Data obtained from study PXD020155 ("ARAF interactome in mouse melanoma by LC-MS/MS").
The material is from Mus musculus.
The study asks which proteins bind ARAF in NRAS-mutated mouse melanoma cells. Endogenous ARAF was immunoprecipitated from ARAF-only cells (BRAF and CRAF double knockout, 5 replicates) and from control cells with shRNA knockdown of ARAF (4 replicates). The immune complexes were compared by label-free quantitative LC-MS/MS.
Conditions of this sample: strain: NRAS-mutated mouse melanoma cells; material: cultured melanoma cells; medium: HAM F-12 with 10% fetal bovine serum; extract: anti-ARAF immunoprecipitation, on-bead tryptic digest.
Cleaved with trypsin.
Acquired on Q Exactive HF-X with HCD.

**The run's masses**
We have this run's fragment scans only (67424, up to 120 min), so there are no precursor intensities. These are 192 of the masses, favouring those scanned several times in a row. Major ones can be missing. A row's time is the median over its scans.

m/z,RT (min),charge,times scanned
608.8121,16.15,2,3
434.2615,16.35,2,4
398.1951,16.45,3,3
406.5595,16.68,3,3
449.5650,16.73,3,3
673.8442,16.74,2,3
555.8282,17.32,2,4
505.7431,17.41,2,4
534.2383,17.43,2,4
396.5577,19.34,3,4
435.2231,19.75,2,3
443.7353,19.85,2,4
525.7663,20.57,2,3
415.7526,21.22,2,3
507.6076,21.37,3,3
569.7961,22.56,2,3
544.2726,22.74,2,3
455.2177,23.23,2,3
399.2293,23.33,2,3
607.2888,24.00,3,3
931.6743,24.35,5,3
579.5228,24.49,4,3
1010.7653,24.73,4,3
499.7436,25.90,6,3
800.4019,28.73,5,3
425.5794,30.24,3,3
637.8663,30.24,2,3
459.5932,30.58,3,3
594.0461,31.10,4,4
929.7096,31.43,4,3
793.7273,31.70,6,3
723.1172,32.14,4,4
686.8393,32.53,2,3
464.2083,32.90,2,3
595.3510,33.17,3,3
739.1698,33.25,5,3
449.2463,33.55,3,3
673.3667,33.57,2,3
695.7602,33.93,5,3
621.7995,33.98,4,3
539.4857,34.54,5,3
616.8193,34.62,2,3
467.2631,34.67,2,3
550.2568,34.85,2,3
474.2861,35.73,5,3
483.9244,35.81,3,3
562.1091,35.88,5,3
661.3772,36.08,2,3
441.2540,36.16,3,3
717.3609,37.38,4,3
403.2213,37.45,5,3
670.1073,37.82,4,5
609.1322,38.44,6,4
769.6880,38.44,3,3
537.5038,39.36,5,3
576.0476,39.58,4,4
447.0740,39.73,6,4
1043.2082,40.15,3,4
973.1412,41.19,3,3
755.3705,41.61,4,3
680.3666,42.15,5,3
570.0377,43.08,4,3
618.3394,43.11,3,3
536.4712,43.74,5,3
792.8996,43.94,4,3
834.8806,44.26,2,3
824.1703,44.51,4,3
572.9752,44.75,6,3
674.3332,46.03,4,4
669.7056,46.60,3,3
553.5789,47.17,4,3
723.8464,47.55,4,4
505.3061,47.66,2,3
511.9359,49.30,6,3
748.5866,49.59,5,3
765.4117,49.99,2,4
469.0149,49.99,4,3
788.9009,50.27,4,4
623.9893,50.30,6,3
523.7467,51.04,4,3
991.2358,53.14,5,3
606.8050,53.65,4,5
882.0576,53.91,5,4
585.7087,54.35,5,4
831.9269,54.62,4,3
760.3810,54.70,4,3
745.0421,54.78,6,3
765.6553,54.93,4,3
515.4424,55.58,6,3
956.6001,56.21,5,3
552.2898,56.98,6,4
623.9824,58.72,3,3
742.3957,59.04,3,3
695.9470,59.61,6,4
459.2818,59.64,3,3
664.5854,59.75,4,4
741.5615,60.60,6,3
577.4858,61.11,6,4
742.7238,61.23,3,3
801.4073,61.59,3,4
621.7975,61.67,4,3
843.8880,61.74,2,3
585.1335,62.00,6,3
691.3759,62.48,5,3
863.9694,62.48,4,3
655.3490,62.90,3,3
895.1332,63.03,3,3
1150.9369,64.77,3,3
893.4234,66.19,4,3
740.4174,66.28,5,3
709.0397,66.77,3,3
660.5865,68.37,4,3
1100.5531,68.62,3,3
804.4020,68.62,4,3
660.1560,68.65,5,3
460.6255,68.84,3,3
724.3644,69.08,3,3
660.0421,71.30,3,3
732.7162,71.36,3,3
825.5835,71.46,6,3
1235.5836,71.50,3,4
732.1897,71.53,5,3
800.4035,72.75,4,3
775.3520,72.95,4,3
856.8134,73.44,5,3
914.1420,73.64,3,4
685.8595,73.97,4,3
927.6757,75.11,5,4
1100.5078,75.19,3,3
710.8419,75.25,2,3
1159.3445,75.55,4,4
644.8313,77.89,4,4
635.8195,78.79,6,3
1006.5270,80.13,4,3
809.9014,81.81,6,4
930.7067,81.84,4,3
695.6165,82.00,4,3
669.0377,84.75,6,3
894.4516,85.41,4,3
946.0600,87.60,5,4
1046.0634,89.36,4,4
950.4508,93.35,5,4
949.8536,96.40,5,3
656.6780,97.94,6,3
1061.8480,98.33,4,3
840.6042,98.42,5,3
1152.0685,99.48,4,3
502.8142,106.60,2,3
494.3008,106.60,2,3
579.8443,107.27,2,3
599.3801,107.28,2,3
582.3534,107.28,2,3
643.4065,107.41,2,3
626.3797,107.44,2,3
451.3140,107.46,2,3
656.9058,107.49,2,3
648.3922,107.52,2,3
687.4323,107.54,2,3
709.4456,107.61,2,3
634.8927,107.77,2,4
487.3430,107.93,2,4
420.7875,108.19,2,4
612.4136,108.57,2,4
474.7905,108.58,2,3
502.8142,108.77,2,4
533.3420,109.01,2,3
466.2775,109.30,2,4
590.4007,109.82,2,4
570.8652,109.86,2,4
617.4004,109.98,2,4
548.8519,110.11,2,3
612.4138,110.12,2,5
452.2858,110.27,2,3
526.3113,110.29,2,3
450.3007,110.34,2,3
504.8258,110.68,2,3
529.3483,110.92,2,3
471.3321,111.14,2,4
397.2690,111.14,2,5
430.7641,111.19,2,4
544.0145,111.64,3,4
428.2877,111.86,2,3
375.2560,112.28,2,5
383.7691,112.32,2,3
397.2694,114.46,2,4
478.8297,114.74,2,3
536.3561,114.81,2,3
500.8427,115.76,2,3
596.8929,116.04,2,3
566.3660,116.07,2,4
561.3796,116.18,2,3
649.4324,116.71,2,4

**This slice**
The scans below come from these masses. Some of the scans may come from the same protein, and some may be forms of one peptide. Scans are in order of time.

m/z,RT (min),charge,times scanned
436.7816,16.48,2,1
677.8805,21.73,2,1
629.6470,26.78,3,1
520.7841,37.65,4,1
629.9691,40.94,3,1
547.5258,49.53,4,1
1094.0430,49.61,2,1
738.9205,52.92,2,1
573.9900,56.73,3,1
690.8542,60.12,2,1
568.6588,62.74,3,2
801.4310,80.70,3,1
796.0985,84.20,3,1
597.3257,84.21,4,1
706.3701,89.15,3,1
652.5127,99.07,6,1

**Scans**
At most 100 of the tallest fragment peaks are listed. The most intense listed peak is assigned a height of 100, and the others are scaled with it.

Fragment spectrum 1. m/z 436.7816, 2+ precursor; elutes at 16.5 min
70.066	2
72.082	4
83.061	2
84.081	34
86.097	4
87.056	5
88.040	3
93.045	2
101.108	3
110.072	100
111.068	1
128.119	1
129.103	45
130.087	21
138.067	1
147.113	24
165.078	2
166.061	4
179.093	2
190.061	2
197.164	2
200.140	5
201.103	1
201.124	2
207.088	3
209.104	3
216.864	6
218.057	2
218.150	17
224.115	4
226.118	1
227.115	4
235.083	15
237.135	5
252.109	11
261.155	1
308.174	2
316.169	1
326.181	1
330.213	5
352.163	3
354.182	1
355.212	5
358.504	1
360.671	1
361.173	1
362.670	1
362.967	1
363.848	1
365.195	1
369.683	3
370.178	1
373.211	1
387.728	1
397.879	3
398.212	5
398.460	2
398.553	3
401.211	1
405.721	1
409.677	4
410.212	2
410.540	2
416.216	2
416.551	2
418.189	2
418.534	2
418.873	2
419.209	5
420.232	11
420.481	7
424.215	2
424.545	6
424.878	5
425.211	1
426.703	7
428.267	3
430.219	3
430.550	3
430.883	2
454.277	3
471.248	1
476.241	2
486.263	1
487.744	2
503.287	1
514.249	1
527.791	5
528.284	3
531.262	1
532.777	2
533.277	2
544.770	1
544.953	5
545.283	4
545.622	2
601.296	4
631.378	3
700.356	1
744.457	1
Annotated peaks: y1 +K 147.113, y2 +N 261.155, y4 +EL 503.287, y5 +K 631.378, y6 +I 744.457, y1-H2O 129.103, y1-NH3 130.087, y4-NH3 486.263, b6-NH3++ 355.212, a1 101.108, precursor-NH3++ 428.267, imm. K-NH3 84.081, imm. L/I 86.097, imm. N 87.056
Proposed sequence: KIKELNK, probability 90%

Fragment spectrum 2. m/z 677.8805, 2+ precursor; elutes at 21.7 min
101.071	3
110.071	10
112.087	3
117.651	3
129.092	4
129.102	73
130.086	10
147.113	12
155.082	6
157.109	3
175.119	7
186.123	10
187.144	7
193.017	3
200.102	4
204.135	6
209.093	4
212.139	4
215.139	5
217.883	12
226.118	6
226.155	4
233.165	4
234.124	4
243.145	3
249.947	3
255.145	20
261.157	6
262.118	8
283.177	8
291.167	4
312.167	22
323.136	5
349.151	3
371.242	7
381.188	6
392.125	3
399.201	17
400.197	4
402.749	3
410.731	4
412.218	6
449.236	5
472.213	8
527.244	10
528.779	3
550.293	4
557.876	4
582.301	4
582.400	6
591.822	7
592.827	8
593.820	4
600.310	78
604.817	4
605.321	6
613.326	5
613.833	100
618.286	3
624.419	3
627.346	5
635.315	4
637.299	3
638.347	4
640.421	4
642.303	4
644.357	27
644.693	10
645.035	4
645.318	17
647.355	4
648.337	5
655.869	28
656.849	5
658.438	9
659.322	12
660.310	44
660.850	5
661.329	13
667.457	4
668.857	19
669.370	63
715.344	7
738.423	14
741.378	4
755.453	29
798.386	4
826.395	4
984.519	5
Annotated peaks: y1 +K 147.113, y2 +G 204.135, y3 +G 261.157, y6 +PNQ 600.310, y7 +D 715.344, y9 +IR 984.519, y11++ +IR 627.346, b2 +TI 215.139, b3 +R 371.242, b5 +IR 640.421, b6 +D 755.453, b11++ 604.817, y1-H2O 129.102, y1-NH3 130.086, y2-H2O 186.123, y3-H2O 243.145, b6-NH3 738.423, a2 187.144, precursor-NH3++ 669.370, imm. Q 101.071, imm. R-NH3 112.087, b11++ M+1 605.321
Proposed sequence: TIRIRDPNQGGK, probability 99%

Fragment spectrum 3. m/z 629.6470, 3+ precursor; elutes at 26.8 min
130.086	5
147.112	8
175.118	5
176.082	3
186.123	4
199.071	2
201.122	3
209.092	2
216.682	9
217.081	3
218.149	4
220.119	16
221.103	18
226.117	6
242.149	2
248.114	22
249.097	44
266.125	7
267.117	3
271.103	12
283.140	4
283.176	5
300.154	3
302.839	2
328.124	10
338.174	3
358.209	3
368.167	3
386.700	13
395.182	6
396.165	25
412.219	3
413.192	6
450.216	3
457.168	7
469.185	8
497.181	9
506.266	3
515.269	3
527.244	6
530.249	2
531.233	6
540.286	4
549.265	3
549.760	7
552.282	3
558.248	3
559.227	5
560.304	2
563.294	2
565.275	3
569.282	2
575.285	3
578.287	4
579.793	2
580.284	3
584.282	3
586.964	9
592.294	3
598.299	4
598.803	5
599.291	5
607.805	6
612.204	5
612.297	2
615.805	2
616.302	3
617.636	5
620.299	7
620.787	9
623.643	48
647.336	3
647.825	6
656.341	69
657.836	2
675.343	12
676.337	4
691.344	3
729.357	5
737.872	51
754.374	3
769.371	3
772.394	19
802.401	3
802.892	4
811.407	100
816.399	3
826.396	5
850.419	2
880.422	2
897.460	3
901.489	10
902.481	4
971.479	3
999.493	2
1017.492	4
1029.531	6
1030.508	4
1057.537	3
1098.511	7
Annotated peaks: y1 +R 175.118, y6 578.287, y7 +P 675.343, y7++ 338.174, y8 +P 772.394, y8++ 386.700, y13++ 656.341, y14++ +Y 737.872, y15++ +F 811.407, y16+++ +H 586.964, b2 +QH 266.125, b3 +F 413.192, y12-H2O++ 598.803, y13-H2O++ 647.336, y13-NH3++ 647.825, y14-NH3++ 729.357, y15-H2O++ 802.401, y15-NH3++ 802.892, b2-H2O 248.114, b2-NH3 249.097, b3-H2O 395.182, b3-NH3 396.165, b4-H2O 558.248, b4-NH3 559.227, b9-NH3 1098.511, b9-H2O++ 549.265, b9-NH3++ 549.760, precursor-H2O+++ 623.643, int QP 226.117, int PSRAQ 540.286
Proposed sequence: QHFYPSRAQPPSSAASR, probability 99%

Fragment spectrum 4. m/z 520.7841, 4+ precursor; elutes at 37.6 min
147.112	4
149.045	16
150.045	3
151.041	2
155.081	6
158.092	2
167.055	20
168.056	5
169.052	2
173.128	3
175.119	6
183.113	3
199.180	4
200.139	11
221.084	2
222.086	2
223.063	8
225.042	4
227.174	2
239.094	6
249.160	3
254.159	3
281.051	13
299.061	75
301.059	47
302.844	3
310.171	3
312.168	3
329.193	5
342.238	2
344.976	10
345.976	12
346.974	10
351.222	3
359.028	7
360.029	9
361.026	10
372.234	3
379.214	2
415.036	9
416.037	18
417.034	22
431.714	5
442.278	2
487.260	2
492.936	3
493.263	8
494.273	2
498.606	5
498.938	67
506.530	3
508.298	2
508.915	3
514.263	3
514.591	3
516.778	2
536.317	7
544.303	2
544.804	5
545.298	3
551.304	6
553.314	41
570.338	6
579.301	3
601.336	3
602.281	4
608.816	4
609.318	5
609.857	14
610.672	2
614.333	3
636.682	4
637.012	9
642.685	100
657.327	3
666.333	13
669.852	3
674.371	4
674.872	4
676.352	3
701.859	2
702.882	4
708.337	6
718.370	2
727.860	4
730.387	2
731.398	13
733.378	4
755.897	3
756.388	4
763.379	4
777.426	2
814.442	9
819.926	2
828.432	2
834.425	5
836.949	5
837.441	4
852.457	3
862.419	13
Annotated peaks: y1 +R 175.119, y3 +GP 329.193, y4 +L 442.278, y6 +AG 570.338, y9 +GPQ 852.457, y11++ +PR 553.314, y12++ +L 609.857, y13++ +E 674.371, y14++ +G 702.882, y15++ +G 731.398, y18++ +GGP 836.949, y20+++ +PR 642.685, y21++++ +P 506.530, b2 +GP 155.081, b7++ 310.171, b8 +G 676.352, b9 +G 733.378, b10 +E 862.419, b10++ 431.714, b16++ 755.897, b18++ +AG 819.926, y1-NH3 158.092, y2-H2O 254.159, y3-NH3 312.168, y11-NH3++ 544.804, y12-NH3++ 601.336, y18-NH3++ 828.432, a10 834.425, y13++ M+1 674.872
Proposed sequence: GPPRGGPGGELPRGPQAGLGPR, probability 99%

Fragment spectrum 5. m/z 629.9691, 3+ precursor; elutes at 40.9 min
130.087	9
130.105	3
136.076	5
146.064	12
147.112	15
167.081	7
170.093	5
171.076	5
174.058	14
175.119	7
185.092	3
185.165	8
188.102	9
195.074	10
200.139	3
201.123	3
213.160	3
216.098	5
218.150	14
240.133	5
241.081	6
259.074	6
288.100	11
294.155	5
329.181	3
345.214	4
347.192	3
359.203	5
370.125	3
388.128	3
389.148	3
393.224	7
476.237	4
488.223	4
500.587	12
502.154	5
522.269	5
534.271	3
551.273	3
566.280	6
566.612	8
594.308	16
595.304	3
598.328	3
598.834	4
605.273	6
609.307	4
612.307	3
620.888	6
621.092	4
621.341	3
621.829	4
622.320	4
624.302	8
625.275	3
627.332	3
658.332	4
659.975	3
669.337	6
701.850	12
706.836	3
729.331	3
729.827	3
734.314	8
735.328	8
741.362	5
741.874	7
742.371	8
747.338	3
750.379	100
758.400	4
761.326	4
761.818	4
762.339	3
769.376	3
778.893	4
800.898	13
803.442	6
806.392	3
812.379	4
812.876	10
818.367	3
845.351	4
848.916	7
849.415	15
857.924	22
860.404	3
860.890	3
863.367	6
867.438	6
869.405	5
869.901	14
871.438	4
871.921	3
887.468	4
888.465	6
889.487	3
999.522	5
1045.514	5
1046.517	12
Annotated peaks: y1 +R 175.119, y3 +PS 359.203, y4 +Y 522.269, y5 +F 669.337, y6 +H 806.392, y9++ +PRQ 594.308, y10++ +Q 658.332, y11++ +S 701.850, y12++ +P 750.379, y12+++ 500.587, y13++ +T 800.898, y13+++ 534.271, y14++ +N 857.924, b1 +[+42.0106]-M 174.058, b2 +N 288.100, b3 +T 389.148, y12-NH3++ 741.874, y14-H2O++ 848.916, y14-NH3++ 849.415, a1 146.064, int PS-H2O 167.081, int PS 185.092, int NT-CO 188.102, int NT 216.098, imm. Y 136.076, y12-NH3++ M+1 742.371
Proposed sequence: [+42.0106]-MNTPSQPRQHFYPSR, probability 99%
Further peaks fit a co-eluting peptide: QM[+15.9949]EDEKNSFREQLEEEEEAK, charge 4, m/z 629.28; its peaks: y1 147.112, y2 218.150, y3 347.192, y4 476.237, y5 605.273, y7 863.367

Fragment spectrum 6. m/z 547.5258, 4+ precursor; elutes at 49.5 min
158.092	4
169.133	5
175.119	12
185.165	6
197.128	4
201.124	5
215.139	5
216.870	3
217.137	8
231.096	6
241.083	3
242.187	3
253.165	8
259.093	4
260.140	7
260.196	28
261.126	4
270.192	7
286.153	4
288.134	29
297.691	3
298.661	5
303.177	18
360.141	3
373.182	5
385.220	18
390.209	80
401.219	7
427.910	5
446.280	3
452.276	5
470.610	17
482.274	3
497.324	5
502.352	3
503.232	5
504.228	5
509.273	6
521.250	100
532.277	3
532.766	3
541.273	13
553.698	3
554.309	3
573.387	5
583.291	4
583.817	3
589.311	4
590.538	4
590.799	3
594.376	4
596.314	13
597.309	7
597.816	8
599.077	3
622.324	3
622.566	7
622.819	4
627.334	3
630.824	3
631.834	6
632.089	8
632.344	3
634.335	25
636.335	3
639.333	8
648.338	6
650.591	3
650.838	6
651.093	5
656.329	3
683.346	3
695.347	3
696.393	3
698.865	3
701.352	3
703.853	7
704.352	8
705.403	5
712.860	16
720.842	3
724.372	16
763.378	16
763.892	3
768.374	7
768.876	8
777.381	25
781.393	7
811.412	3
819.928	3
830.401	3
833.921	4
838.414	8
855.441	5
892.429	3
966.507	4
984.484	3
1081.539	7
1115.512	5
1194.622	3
Annotated peaks: y1 +R 175.119, y3 +GA 303.177, y4 +S 390.209, y5 +M 521.250, y5++ 261.126, y6 +I 634.335, y7 +E 763.378, y13++ 703.853, b2 +IR 270.192, b3 +D 385.220, b4 +P 482.274, b5 +N 596.314, b5++ 298.661, b6 +Q 724.372, b7 +G 781.393, b8 +G 838.414, b9 +K 966.507, b10 +D 1081.539, b10++ 541.273, b11 +I 1194.622, b11++ 597.816, b12++ +T 648.338, b13++ +E 712.860, b14++ +E 777.381, b15++ +I 833.921, y1-NH3 158.092, y3-NH3 286.153, y4-NH3 373.182, y5-NH3 504.228, b2-NH3 253.165, b12-H2O++ 639.333, b13-NH3++ 704.352, b14-H2O++ 768.374, b14-NH3++ 768.876, int IT-H2O 197.128, int IT 215.139, int TE 231.096, int EE-H2O 241.083, int EE 259.093, int TEE 360.141
Proposed sequence: IRDPNQGGKDITEEIMSGAR, probability 99%

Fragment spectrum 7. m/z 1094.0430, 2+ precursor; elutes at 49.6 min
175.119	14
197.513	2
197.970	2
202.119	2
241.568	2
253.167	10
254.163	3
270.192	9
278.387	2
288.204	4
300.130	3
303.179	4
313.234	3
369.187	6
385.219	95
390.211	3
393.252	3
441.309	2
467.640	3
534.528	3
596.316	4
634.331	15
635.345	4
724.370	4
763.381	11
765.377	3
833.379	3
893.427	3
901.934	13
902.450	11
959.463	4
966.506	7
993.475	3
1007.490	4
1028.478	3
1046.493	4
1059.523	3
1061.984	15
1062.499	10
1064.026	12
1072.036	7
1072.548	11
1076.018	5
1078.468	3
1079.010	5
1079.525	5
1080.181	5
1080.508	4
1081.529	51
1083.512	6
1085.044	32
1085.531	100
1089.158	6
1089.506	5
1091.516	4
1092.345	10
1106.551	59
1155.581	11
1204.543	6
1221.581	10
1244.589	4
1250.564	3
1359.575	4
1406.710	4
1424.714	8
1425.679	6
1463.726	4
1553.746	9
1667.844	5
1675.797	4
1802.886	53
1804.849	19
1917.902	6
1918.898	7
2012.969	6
The same neutral mass as scan 6, at another charge and at about the same time. Recurring here: that scan's b6, b9, b10, y1, y3, y4, y6 and y7.
Annotated peaks: y1 +R 175.119, y3 +GA 303.179, y4 +S 390.211, y6 +IM 634.331, y7 +E 763.381, y9 +TE 993.475, y10 +I 1106.551, y11 +D 1221.581, y13 +GK 1406.710, y14 +G 1463.726, y17 +PNQ 1802.886, y17++ 901.934, y18 +D 1917.902, y18++ 959.463, b2 +IR 270.192, b3 +D 385.219, b5 +PN 596.316, b6 +Q 724.370, b9 +GGK 966.506, b10 +D 1081.529, b13 +ITE 1424.714, b14 +E 1553.746, b19 2012.969, y10-NH3 1089.506, y11-NH3 1204.543, y17-NH3++ 893.427, y19-H2O++ 1028.478, b2-NH3 253.167, precursor-H2O++ 1085.044, precursor-NH3++ 1085.531, int NQG 300.130, int RDP 369.187, y18 M+1 1918.898
Proposed sequence: IRDPNQGGKDITEEIMSGAR, probability 99%

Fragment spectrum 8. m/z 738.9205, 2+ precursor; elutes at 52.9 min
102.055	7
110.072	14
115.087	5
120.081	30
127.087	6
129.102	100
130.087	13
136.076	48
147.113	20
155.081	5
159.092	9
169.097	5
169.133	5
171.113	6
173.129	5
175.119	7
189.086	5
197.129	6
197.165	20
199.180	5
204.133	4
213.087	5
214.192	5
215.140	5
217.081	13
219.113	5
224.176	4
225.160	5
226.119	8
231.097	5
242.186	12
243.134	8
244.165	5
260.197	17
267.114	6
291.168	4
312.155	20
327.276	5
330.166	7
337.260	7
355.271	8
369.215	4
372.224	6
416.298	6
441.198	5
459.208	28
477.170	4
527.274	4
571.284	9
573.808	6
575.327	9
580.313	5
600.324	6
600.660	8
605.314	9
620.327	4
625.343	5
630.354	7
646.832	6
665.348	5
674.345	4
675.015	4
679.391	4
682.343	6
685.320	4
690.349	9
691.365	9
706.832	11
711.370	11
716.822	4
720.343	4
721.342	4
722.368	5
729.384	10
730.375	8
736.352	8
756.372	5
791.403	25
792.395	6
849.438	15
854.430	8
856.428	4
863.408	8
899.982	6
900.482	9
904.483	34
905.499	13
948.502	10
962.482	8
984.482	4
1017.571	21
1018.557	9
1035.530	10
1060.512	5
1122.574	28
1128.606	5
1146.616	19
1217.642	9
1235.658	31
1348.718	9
Annotated peaks: y1 +K 147.113, y2 +I 260.197, y5 +TED 605.314, y6 +M 736.352, y7 +I 849.438, y8 +V 948.502, y9 +S 1035.530, y10 +S 1122.574, y11 +I 1235.658, y12 +I 1348.718, b2 +KI 242.186, b3 +I 355.271, b11 1217.642, y1-H2O 129.102, y1-NH3 130.087, b2-H2O 224.176, b2-NH3 225.160, b3-H2O 337.260, b11-H2O++ 600.324, a2 214.192, a3 327.276, int TEDI 459.208, imm. E 102.055
Proposed sequence: KIISSVIMTEDIK, probability 99%

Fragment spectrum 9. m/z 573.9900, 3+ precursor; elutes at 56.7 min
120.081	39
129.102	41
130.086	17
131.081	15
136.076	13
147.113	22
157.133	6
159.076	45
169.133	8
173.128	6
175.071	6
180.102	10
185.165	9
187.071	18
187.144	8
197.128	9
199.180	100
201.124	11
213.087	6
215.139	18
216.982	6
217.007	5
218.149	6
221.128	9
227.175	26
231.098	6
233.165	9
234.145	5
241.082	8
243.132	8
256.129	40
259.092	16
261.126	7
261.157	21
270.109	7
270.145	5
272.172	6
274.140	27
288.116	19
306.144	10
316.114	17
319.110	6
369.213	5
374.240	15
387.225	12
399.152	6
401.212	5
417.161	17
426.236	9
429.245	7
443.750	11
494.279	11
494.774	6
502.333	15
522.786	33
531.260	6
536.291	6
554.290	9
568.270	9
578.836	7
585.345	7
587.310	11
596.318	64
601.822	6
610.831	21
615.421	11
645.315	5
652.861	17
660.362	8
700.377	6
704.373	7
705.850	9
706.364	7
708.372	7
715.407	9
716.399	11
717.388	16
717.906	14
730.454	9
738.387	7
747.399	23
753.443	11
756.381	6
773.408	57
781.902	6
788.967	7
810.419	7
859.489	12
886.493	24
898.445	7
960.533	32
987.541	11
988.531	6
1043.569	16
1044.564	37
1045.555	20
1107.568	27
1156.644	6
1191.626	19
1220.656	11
Annotated peaks: y1 +K 147.113, y2 +N 261.157, y2++ 131.081, y3 +L 374.240, y4 +K 502.333, y5 +I 615.421, y6 +D 730.454, y7 +E 859.489, y8 +T 960.533, y9 +M[+15.9949] 1107.568, y9++ 554.290, y10 +I 1220.656, y10++ 610.831, y11++ +V 660.362, y13++ +SS 747.399, b2 +II 227.175, y1-H2O 129.102, y1-NH3 130.086, y9-CH4SO 1043.569, y10-CH4SO++ 578.836, y10-H2O++ 601.822, y13-H2O++ 738.387, a2 199.180, int SSV-H2O 256.129, int SSV 274.140, int ISSV 387.225
Proposed sequence: IISSVIM[+15.9949]TEDIKLNK, probability 99%
Further peaks fit a co-eluting peptide: TGEEIFGTIGMRPNAK, charge 3, m/z 574.29; its peaks: b2 159.076, y2 218.149, b4 417.161, y4 429.245, y5 585.345, y7 773.408, y8 886.493, y9 987.541, y10 1044.564, y11 1191.626

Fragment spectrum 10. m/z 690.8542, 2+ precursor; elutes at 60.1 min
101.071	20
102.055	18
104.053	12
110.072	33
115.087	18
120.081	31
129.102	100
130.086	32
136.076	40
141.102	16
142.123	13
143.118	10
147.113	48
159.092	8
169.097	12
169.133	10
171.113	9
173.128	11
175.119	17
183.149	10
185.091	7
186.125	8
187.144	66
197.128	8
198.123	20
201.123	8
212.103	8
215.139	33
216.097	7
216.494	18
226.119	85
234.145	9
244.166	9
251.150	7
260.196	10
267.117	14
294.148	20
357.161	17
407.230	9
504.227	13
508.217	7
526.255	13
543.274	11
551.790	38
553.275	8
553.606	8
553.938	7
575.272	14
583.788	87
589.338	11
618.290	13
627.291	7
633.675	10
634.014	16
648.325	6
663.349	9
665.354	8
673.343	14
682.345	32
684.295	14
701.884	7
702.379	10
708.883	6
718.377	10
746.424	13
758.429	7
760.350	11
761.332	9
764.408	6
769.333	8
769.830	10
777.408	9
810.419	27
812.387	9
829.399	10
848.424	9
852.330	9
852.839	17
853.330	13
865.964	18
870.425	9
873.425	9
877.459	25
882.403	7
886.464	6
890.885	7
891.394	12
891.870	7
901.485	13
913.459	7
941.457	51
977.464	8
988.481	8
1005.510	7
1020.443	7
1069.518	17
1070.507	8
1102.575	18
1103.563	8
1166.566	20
Annotated peaks: y1 +K 147.113, y2 +M[+15.9949] 294.148, y3 +L 407.230, y5 +QQ 663.349, y6 +F 810.419, y7 +M 941.457, y8 +Q 1069.518, y9 +P 1166.566, y9++ 583.788, b2 +LT 215.139, y1-H2O 129.102, y1-NH3 130.086, y6-CH4SO 746.424, y7-CH4SO 877.459, y9-CH4SO 1102.575, y9-CH4SO++ 551.790, y9-NH3++ 575.272, b2-H2O 197.128, b5-H2O 553.275, b7-NH3 829.399, a2 187.144, precursor-NH3++ 682.345, int PQM 357.161, int PQMF 504.227, imm. Q 101.071, imm. M 104.053, imm. F 120.081
Proposed sequence: LTPQMFQQLM[+15.9949]K, probability 99%

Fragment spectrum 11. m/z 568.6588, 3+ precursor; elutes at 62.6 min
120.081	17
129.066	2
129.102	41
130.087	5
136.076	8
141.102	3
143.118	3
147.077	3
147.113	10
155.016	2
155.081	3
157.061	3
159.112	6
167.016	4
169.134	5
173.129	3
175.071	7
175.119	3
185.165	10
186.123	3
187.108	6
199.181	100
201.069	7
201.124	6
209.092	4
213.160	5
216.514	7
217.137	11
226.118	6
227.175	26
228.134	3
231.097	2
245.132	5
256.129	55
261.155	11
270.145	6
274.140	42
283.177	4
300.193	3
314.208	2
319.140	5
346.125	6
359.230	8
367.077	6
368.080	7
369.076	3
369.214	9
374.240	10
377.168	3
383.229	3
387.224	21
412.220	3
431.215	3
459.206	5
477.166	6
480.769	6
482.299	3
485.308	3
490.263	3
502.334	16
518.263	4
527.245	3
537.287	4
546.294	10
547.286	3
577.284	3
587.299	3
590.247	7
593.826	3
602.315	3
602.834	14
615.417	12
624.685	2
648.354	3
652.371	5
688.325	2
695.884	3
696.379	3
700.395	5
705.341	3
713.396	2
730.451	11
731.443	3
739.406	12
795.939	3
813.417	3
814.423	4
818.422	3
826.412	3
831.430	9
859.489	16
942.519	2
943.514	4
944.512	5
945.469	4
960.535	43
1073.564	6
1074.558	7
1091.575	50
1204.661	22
Compared with scan 9, this peptide measures about 15.99 Da lighter. Recurring here: scan 9's y1, y2, y3, y4, y5, y6, y7 and y8. Shifted by that mass, divided by the ion's charge: scan 9's y9 to 1091.575, y9++ to 546.294, y10 to 1204.661, y10++ to 602.834, y11++ to 652.371.
Annotated peaks: y1 +K 147.113, y2 +N 261.155, y3 +L 374.240, y4 +K 502.334, y5 +I 615.417, y6 +D 730.451, y7 +E 859.489, y8 +T 960.535, y8++ 480.769, y9 +M 1091.575, y9++ 546.294, y10 +I 1204.661, y10++ 602.834, y11++ +V 652.371, y12++ +S 695.884, y13++ +S 739.406, y14++ +I 795.939, b2 +II 227.175, b3 +S 314.208, y1-H2O 129.102, y1-NH3 130.087, y4-NH3 485.308, y8-H2O 942.519, y8-NH3 943.514, y9-H2O 1073.564, y9-NH3 1074.558, y9-H2O++ 537.287, y10-H2O++ 593.826, b4-H2O 383.229, b5-H2O 482.299, a2 199.181, int SS-CO 147.077, int SS-H2O 157.061, int SV-CO 159.112, int IS-CO 173.129, int SS 175.071, int VI-CO 185.165, int SV 187.108, int IS 201.124, int VI 213.160, int IM-CO 217.137, int LN 228.134, int TE 231.097, int IM 245.132, int SSV-H2O 256.129, int SSV 274.140, int SVI 300.193, int TED 346.125, int ISSV 387.224, int TEDI 459.206, int MTED 477.166, y8-NH3 M+1 944.512
Proposed sequence: IISSVIMTEDIKLNK, probability 99%

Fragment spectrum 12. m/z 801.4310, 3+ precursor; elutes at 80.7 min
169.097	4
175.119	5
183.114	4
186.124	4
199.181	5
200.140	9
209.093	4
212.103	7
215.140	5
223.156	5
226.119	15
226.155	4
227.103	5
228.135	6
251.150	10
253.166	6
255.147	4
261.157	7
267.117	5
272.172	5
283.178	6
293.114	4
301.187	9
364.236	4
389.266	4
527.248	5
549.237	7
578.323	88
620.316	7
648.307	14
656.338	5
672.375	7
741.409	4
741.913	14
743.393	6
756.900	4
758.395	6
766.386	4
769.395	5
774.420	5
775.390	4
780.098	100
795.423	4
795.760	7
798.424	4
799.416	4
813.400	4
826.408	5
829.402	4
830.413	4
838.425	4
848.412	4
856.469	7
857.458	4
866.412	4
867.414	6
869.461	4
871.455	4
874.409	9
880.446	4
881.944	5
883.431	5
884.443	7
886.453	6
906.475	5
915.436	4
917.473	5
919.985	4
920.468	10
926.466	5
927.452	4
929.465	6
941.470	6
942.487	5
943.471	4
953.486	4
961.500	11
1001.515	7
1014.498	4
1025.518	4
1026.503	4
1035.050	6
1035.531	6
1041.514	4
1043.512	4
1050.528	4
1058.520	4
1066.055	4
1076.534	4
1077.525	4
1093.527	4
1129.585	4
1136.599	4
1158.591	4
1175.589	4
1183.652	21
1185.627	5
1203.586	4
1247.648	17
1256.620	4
Annotated peaks: y1 +R 175.119, y2 +P 272.172, y3++ +V 186.124, y6 +SNW 758.395, y7 +Q 886.453, y9++ +LR 578.323, y12++ +VLD 741.913, b7 920.468, b10 +VLD 1247.648, b17++ 1066.055, y2-NH3 255.147, b2-NH3 253.166, b7-CH4SO 856.469, b10-CH4SO 1183.652, b14-H2O++ 857.458, a3 389.266, precursor-CH4SO+++ 780.098, precursor-H2O+++ 795.423, precursor-NH3+++ 795.760
Proposed sequence: IRFM[+15.9949]LQDVLDLRQSNWVPR, probability 99%

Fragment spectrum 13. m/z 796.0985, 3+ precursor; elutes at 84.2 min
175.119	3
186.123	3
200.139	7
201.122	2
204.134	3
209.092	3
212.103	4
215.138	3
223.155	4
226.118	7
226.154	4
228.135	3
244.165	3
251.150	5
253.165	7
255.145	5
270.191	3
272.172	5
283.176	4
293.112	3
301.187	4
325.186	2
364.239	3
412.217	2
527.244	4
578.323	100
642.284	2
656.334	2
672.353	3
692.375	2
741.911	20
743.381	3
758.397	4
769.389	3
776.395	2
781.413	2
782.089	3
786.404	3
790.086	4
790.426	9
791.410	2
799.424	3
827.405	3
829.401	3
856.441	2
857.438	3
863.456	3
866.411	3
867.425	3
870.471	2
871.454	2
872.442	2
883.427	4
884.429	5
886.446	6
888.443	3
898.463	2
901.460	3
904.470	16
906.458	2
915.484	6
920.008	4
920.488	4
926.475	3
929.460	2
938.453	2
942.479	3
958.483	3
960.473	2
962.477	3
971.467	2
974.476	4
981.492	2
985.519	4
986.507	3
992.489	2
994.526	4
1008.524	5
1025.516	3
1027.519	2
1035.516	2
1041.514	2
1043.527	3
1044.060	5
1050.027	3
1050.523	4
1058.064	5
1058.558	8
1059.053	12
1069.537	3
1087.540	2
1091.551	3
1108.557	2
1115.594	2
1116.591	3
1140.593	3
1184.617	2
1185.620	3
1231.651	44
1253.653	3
Against scan 12, this peptide measures about 16.00 Da lighter. The peaks in common include scan 12's y1, y2, y3++, y6, y7, y9++ and y12++. Shifted by that mass, divided by the ion's charge: scan 12's b7 to 904.470, b10 to 1231.651, b17++ to 1058.064.
Annotated peaks: y1 +R 175.119, y2 +P 272.172, y3++ +V 186.123, y6 +SNW 758.397, y7 +Q 886.446, y9++ +LR 578.323, y11++ +LD 692.375, y12++ +V 741.911, y13++ +D 799.424, y14++ +Q 863.456, y15++ +L 920.008, y16++ +M 985.519, y17++ +F 1059.053, b2 +IR 270.191, b7 904.470, b10 +VLD 1231.651, b15++ 915.484, b16++ +W 1008.524, b17++ +V 1058.064, y2-NH3 255.145, y8-NH3 1025.516, y10-NH3 1253.653, y17-NH3++ 1050.523, b2-NH3 253.165, b8-NH3 986.507, precursor-H2O+++ 790.086, precursor-NH3+++ 790.426, b17++ M+1 1058.558
Proposed sequence: IRFMLQDVLDLRQSNWVPR, probability 99%

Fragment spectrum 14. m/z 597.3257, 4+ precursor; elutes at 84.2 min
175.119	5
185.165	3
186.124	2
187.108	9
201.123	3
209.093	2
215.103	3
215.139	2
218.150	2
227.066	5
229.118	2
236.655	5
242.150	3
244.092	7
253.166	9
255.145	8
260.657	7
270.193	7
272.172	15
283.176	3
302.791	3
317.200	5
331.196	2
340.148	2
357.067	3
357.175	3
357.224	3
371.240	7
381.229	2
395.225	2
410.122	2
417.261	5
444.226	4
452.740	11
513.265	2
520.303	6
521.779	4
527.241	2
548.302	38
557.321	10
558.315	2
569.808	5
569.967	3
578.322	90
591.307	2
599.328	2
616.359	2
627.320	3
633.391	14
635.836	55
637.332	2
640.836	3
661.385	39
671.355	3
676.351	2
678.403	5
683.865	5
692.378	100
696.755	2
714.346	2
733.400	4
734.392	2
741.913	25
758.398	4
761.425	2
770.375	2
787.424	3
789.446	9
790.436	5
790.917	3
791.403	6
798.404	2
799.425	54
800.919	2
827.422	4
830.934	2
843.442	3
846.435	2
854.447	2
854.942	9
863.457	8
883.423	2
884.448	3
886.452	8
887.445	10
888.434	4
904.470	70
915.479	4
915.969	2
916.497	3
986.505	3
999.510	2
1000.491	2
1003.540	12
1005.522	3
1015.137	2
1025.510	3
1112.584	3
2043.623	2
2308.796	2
The same neutral mass as scan 13, in a different charge state and at about the same time. The peaks in common include scan 13's y3++, y6, y7, y9++, y11++, y12++, y13++ and y14++.
Annotated peaks: y1 +R 175.119, y2 +P 272.172, y3 +V 371.240, y3++ 186.124, y4 +W 557.321, y6 +SN 758.398, y7 +Q 886.452, y8++ +R 521.779, y9++ +L 578.322, y10++ +D 635.836, y11++ +L 692.378, y12++ +V 741.913, y13++ +D 799.425, y14++ +Q 863.457, b2 +IR 270.193, b3 +F 417.261, b4 +M 548.302, b5 +L 661.385, b5++ 331.196, b6 +Q 789.446, b6++ 395.225, b7 +D 904.470, b7++ 452.740, b8 +V 1003.540, y2-NH3 255.145, y8-NH3++ 513.265, y9-NH3++ 569.808, y10-NH3++ 627.320, y11-NH3++ 683.865, y12-NH3++ 733.400, y13-NH3++ 790.917, y14-H2O++ 854.447, y14-NH3++ 854.942, b2-NH3 253.166, b7-NH3 887.445, b7-NH3++ 444.226, b8-NH3 986.505, a4 520.303, a5 633.391, int DV-CO 187.108, int LD-CO 201.123, int DV 215.103, int LD 229.118, int LQ 242.150, int QD 244.092, int LQD 357.175
Proposed sequence: IRFMLQDVLDLRQSNWVPR, probability 99%

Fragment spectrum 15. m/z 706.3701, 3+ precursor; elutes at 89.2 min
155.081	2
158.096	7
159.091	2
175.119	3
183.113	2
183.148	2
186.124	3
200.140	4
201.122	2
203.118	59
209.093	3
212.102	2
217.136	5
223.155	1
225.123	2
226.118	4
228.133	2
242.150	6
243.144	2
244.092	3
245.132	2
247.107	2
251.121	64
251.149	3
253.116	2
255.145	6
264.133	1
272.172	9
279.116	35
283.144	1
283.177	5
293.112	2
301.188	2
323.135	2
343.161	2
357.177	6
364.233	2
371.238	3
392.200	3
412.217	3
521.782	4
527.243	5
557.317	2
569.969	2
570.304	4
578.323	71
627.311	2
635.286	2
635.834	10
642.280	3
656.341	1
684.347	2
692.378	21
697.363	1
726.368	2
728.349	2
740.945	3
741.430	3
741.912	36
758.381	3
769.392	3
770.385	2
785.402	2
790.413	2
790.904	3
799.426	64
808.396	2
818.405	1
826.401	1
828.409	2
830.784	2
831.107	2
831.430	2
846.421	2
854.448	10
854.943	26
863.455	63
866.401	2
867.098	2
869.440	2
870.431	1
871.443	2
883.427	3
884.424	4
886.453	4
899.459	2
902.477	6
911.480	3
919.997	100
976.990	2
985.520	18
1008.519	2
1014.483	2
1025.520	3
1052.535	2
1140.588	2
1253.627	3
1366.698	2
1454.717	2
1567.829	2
Relative to scan 13, this peptide measures about 269.19 Da lighter. Recurring here: that scan's y7, y9++, y11++, y12++, y13++, y14++, y15++ and y16++. Shifted by that mass: scan 13's b7 to 635.286 (b5 here).
Annotated peaks: y1 +R 175.119, y2 +P 272.172, y3 +V 371.238, y3++ 186.124, y4 +W 557.317, y7 +QSN 886.453, y8++ +R 521.782, y9++ +L 578.323, y10++ +D 635.834, y11++ +L 692.378, y12++ +V 741.912, y13++ +D 799.426, y14++ +Q 863.455, y15++ +L 919.997, y16++ +M 985.520, b2 +FM 279.116, b3 +L 392.200, b5 +QD 635.286, y2-NH3 255.145, y8-NH3 1025.520, y10-NH3 1253.627, y13-H2O++ 790.413, y14-H2O++ 854.448, y14-NH3++ 854.943, y15-NH3++ 911.480, a2 251.121, int ML-CO 217.136, int LQ 242.150, int QD 244.092, int ML 245.132, int QDV 343.161, int LQD 357.177, imm. W 159.091
Proposed sequence: FMLQDVLDLRQSNWVPR, probability 99%

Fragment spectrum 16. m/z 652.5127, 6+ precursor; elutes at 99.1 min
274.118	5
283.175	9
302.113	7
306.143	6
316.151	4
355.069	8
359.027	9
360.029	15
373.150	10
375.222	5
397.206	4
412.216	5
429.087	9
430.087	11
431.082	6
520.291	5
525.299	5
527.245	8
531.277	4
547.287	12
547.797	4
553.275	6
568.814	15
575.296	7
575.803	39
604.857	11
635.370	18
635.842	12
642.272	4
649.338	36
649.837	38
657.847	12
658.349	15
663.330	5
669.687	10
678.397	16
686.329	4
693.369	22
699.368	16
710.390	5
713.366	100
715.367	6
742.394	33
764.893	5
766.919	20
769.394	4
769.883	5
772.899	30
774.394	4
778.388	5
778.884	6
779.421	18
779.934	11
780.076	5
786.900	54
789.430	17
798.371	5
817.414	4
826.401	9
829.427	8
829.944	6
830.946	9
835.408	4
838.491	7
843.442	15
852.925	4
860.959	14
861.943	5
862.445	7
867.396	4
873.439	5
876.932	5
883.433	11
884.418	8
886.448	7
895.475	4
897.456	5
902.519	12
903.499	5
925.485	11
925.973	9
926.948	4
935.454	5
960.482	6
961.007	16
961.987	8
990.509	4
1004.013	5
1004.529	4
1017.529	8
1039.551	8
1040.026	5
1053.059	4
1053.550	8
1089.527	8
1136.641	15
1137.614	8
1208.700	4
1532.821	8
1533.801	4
Annotated peaks: y3 +LDK 375.222, y7 789.430, y8 +I 902.519, y9++ +H 520.291, y10 +P 1136.641, y10++ 568.814, y14 1532.821, y14++ 766.919, y18++ 1004.013, y18+++ 669.687, y19++ +A 1039.551, y19+++ 693.369, y20+++ +F 742.394, y21+++ +I 780.076, b6 867.396, b8++ +LL 547.287, b9++ +G 575.803, b10++ +F 649.338, b11++ +Q 713.366, b12++ +F 786.900, b13++ +I 843.442, b23+++ 925.485, b12-NH3++ 778.388, int FAS 306.143, int TDV 316.151, int PEGL 397.206, int KPEG 412.216, b10++ M+1 649.837, b12-NH3++ M+1 778.884
Proposed sequence: RYDREFLLGFQFIFASMQKPEGLPHITDVVLDK, probability 90%

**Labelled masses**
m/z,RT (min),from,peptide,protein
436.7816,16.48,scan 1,KIKELNK,Eif4g1 (or a close relative)
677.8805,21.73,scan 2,TIRIRDPNQGGK,Eif4g1 (or a close relative)
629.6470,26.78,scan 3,QHFYPSRAQPPSSAASR,Eif4g1
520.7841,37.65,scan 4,GPPRGGPGGELPRGPQAGLGPR,a variant or close relative of Eif4g1
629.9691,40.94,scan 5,[+42.0106]-MNTPSQPRQHFYPSR,a variant or close relative of Eif4g1
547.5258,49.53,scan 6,IRDPNQGGKDITEEIMSGAR,Eif4g1
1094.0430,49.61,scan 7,IRDPNQGGKDITEEIMSGAR,Eif4g1
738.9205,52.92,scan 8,KIISSVIMTEDIK,Eif4g1
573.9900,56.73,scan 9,IISSVIM[+15.9949]TEDIKLNK,Eif4g1
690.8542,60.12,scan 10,LTPQMFQQLM[+15.9949]K,Eif4g1
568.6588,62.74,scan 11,IISSVIMTEDIKLNK,Eif4g1
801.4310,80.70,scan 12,IRFM[+15.9949]LQDVLDLRQSNWVPR,Eif4g1
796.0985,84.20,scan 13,IRFMLQDVLDLRQSNWVPR,Eif4g1
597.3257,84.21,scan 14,IRFMLQDVLDLRQSNWVPR,Eif4g1
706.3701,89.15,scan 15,FMLQDVLDLRQSNWVPR,Eif4g1
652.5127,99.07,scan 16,RYDREFLLGFQFIFASMQKPEGLPHITDVVLDK,Eif4g1

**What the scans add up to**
- Scans 1, 2, 3, 4, 5, 6, 7, 8, 9, 10, 11, 12, 13, 14, 15 and 16: 12 peptides of Eukaryotic translation initiation factor 4 gamma 1 (Eif4g1, Q6NZJ6) or of its close relatives.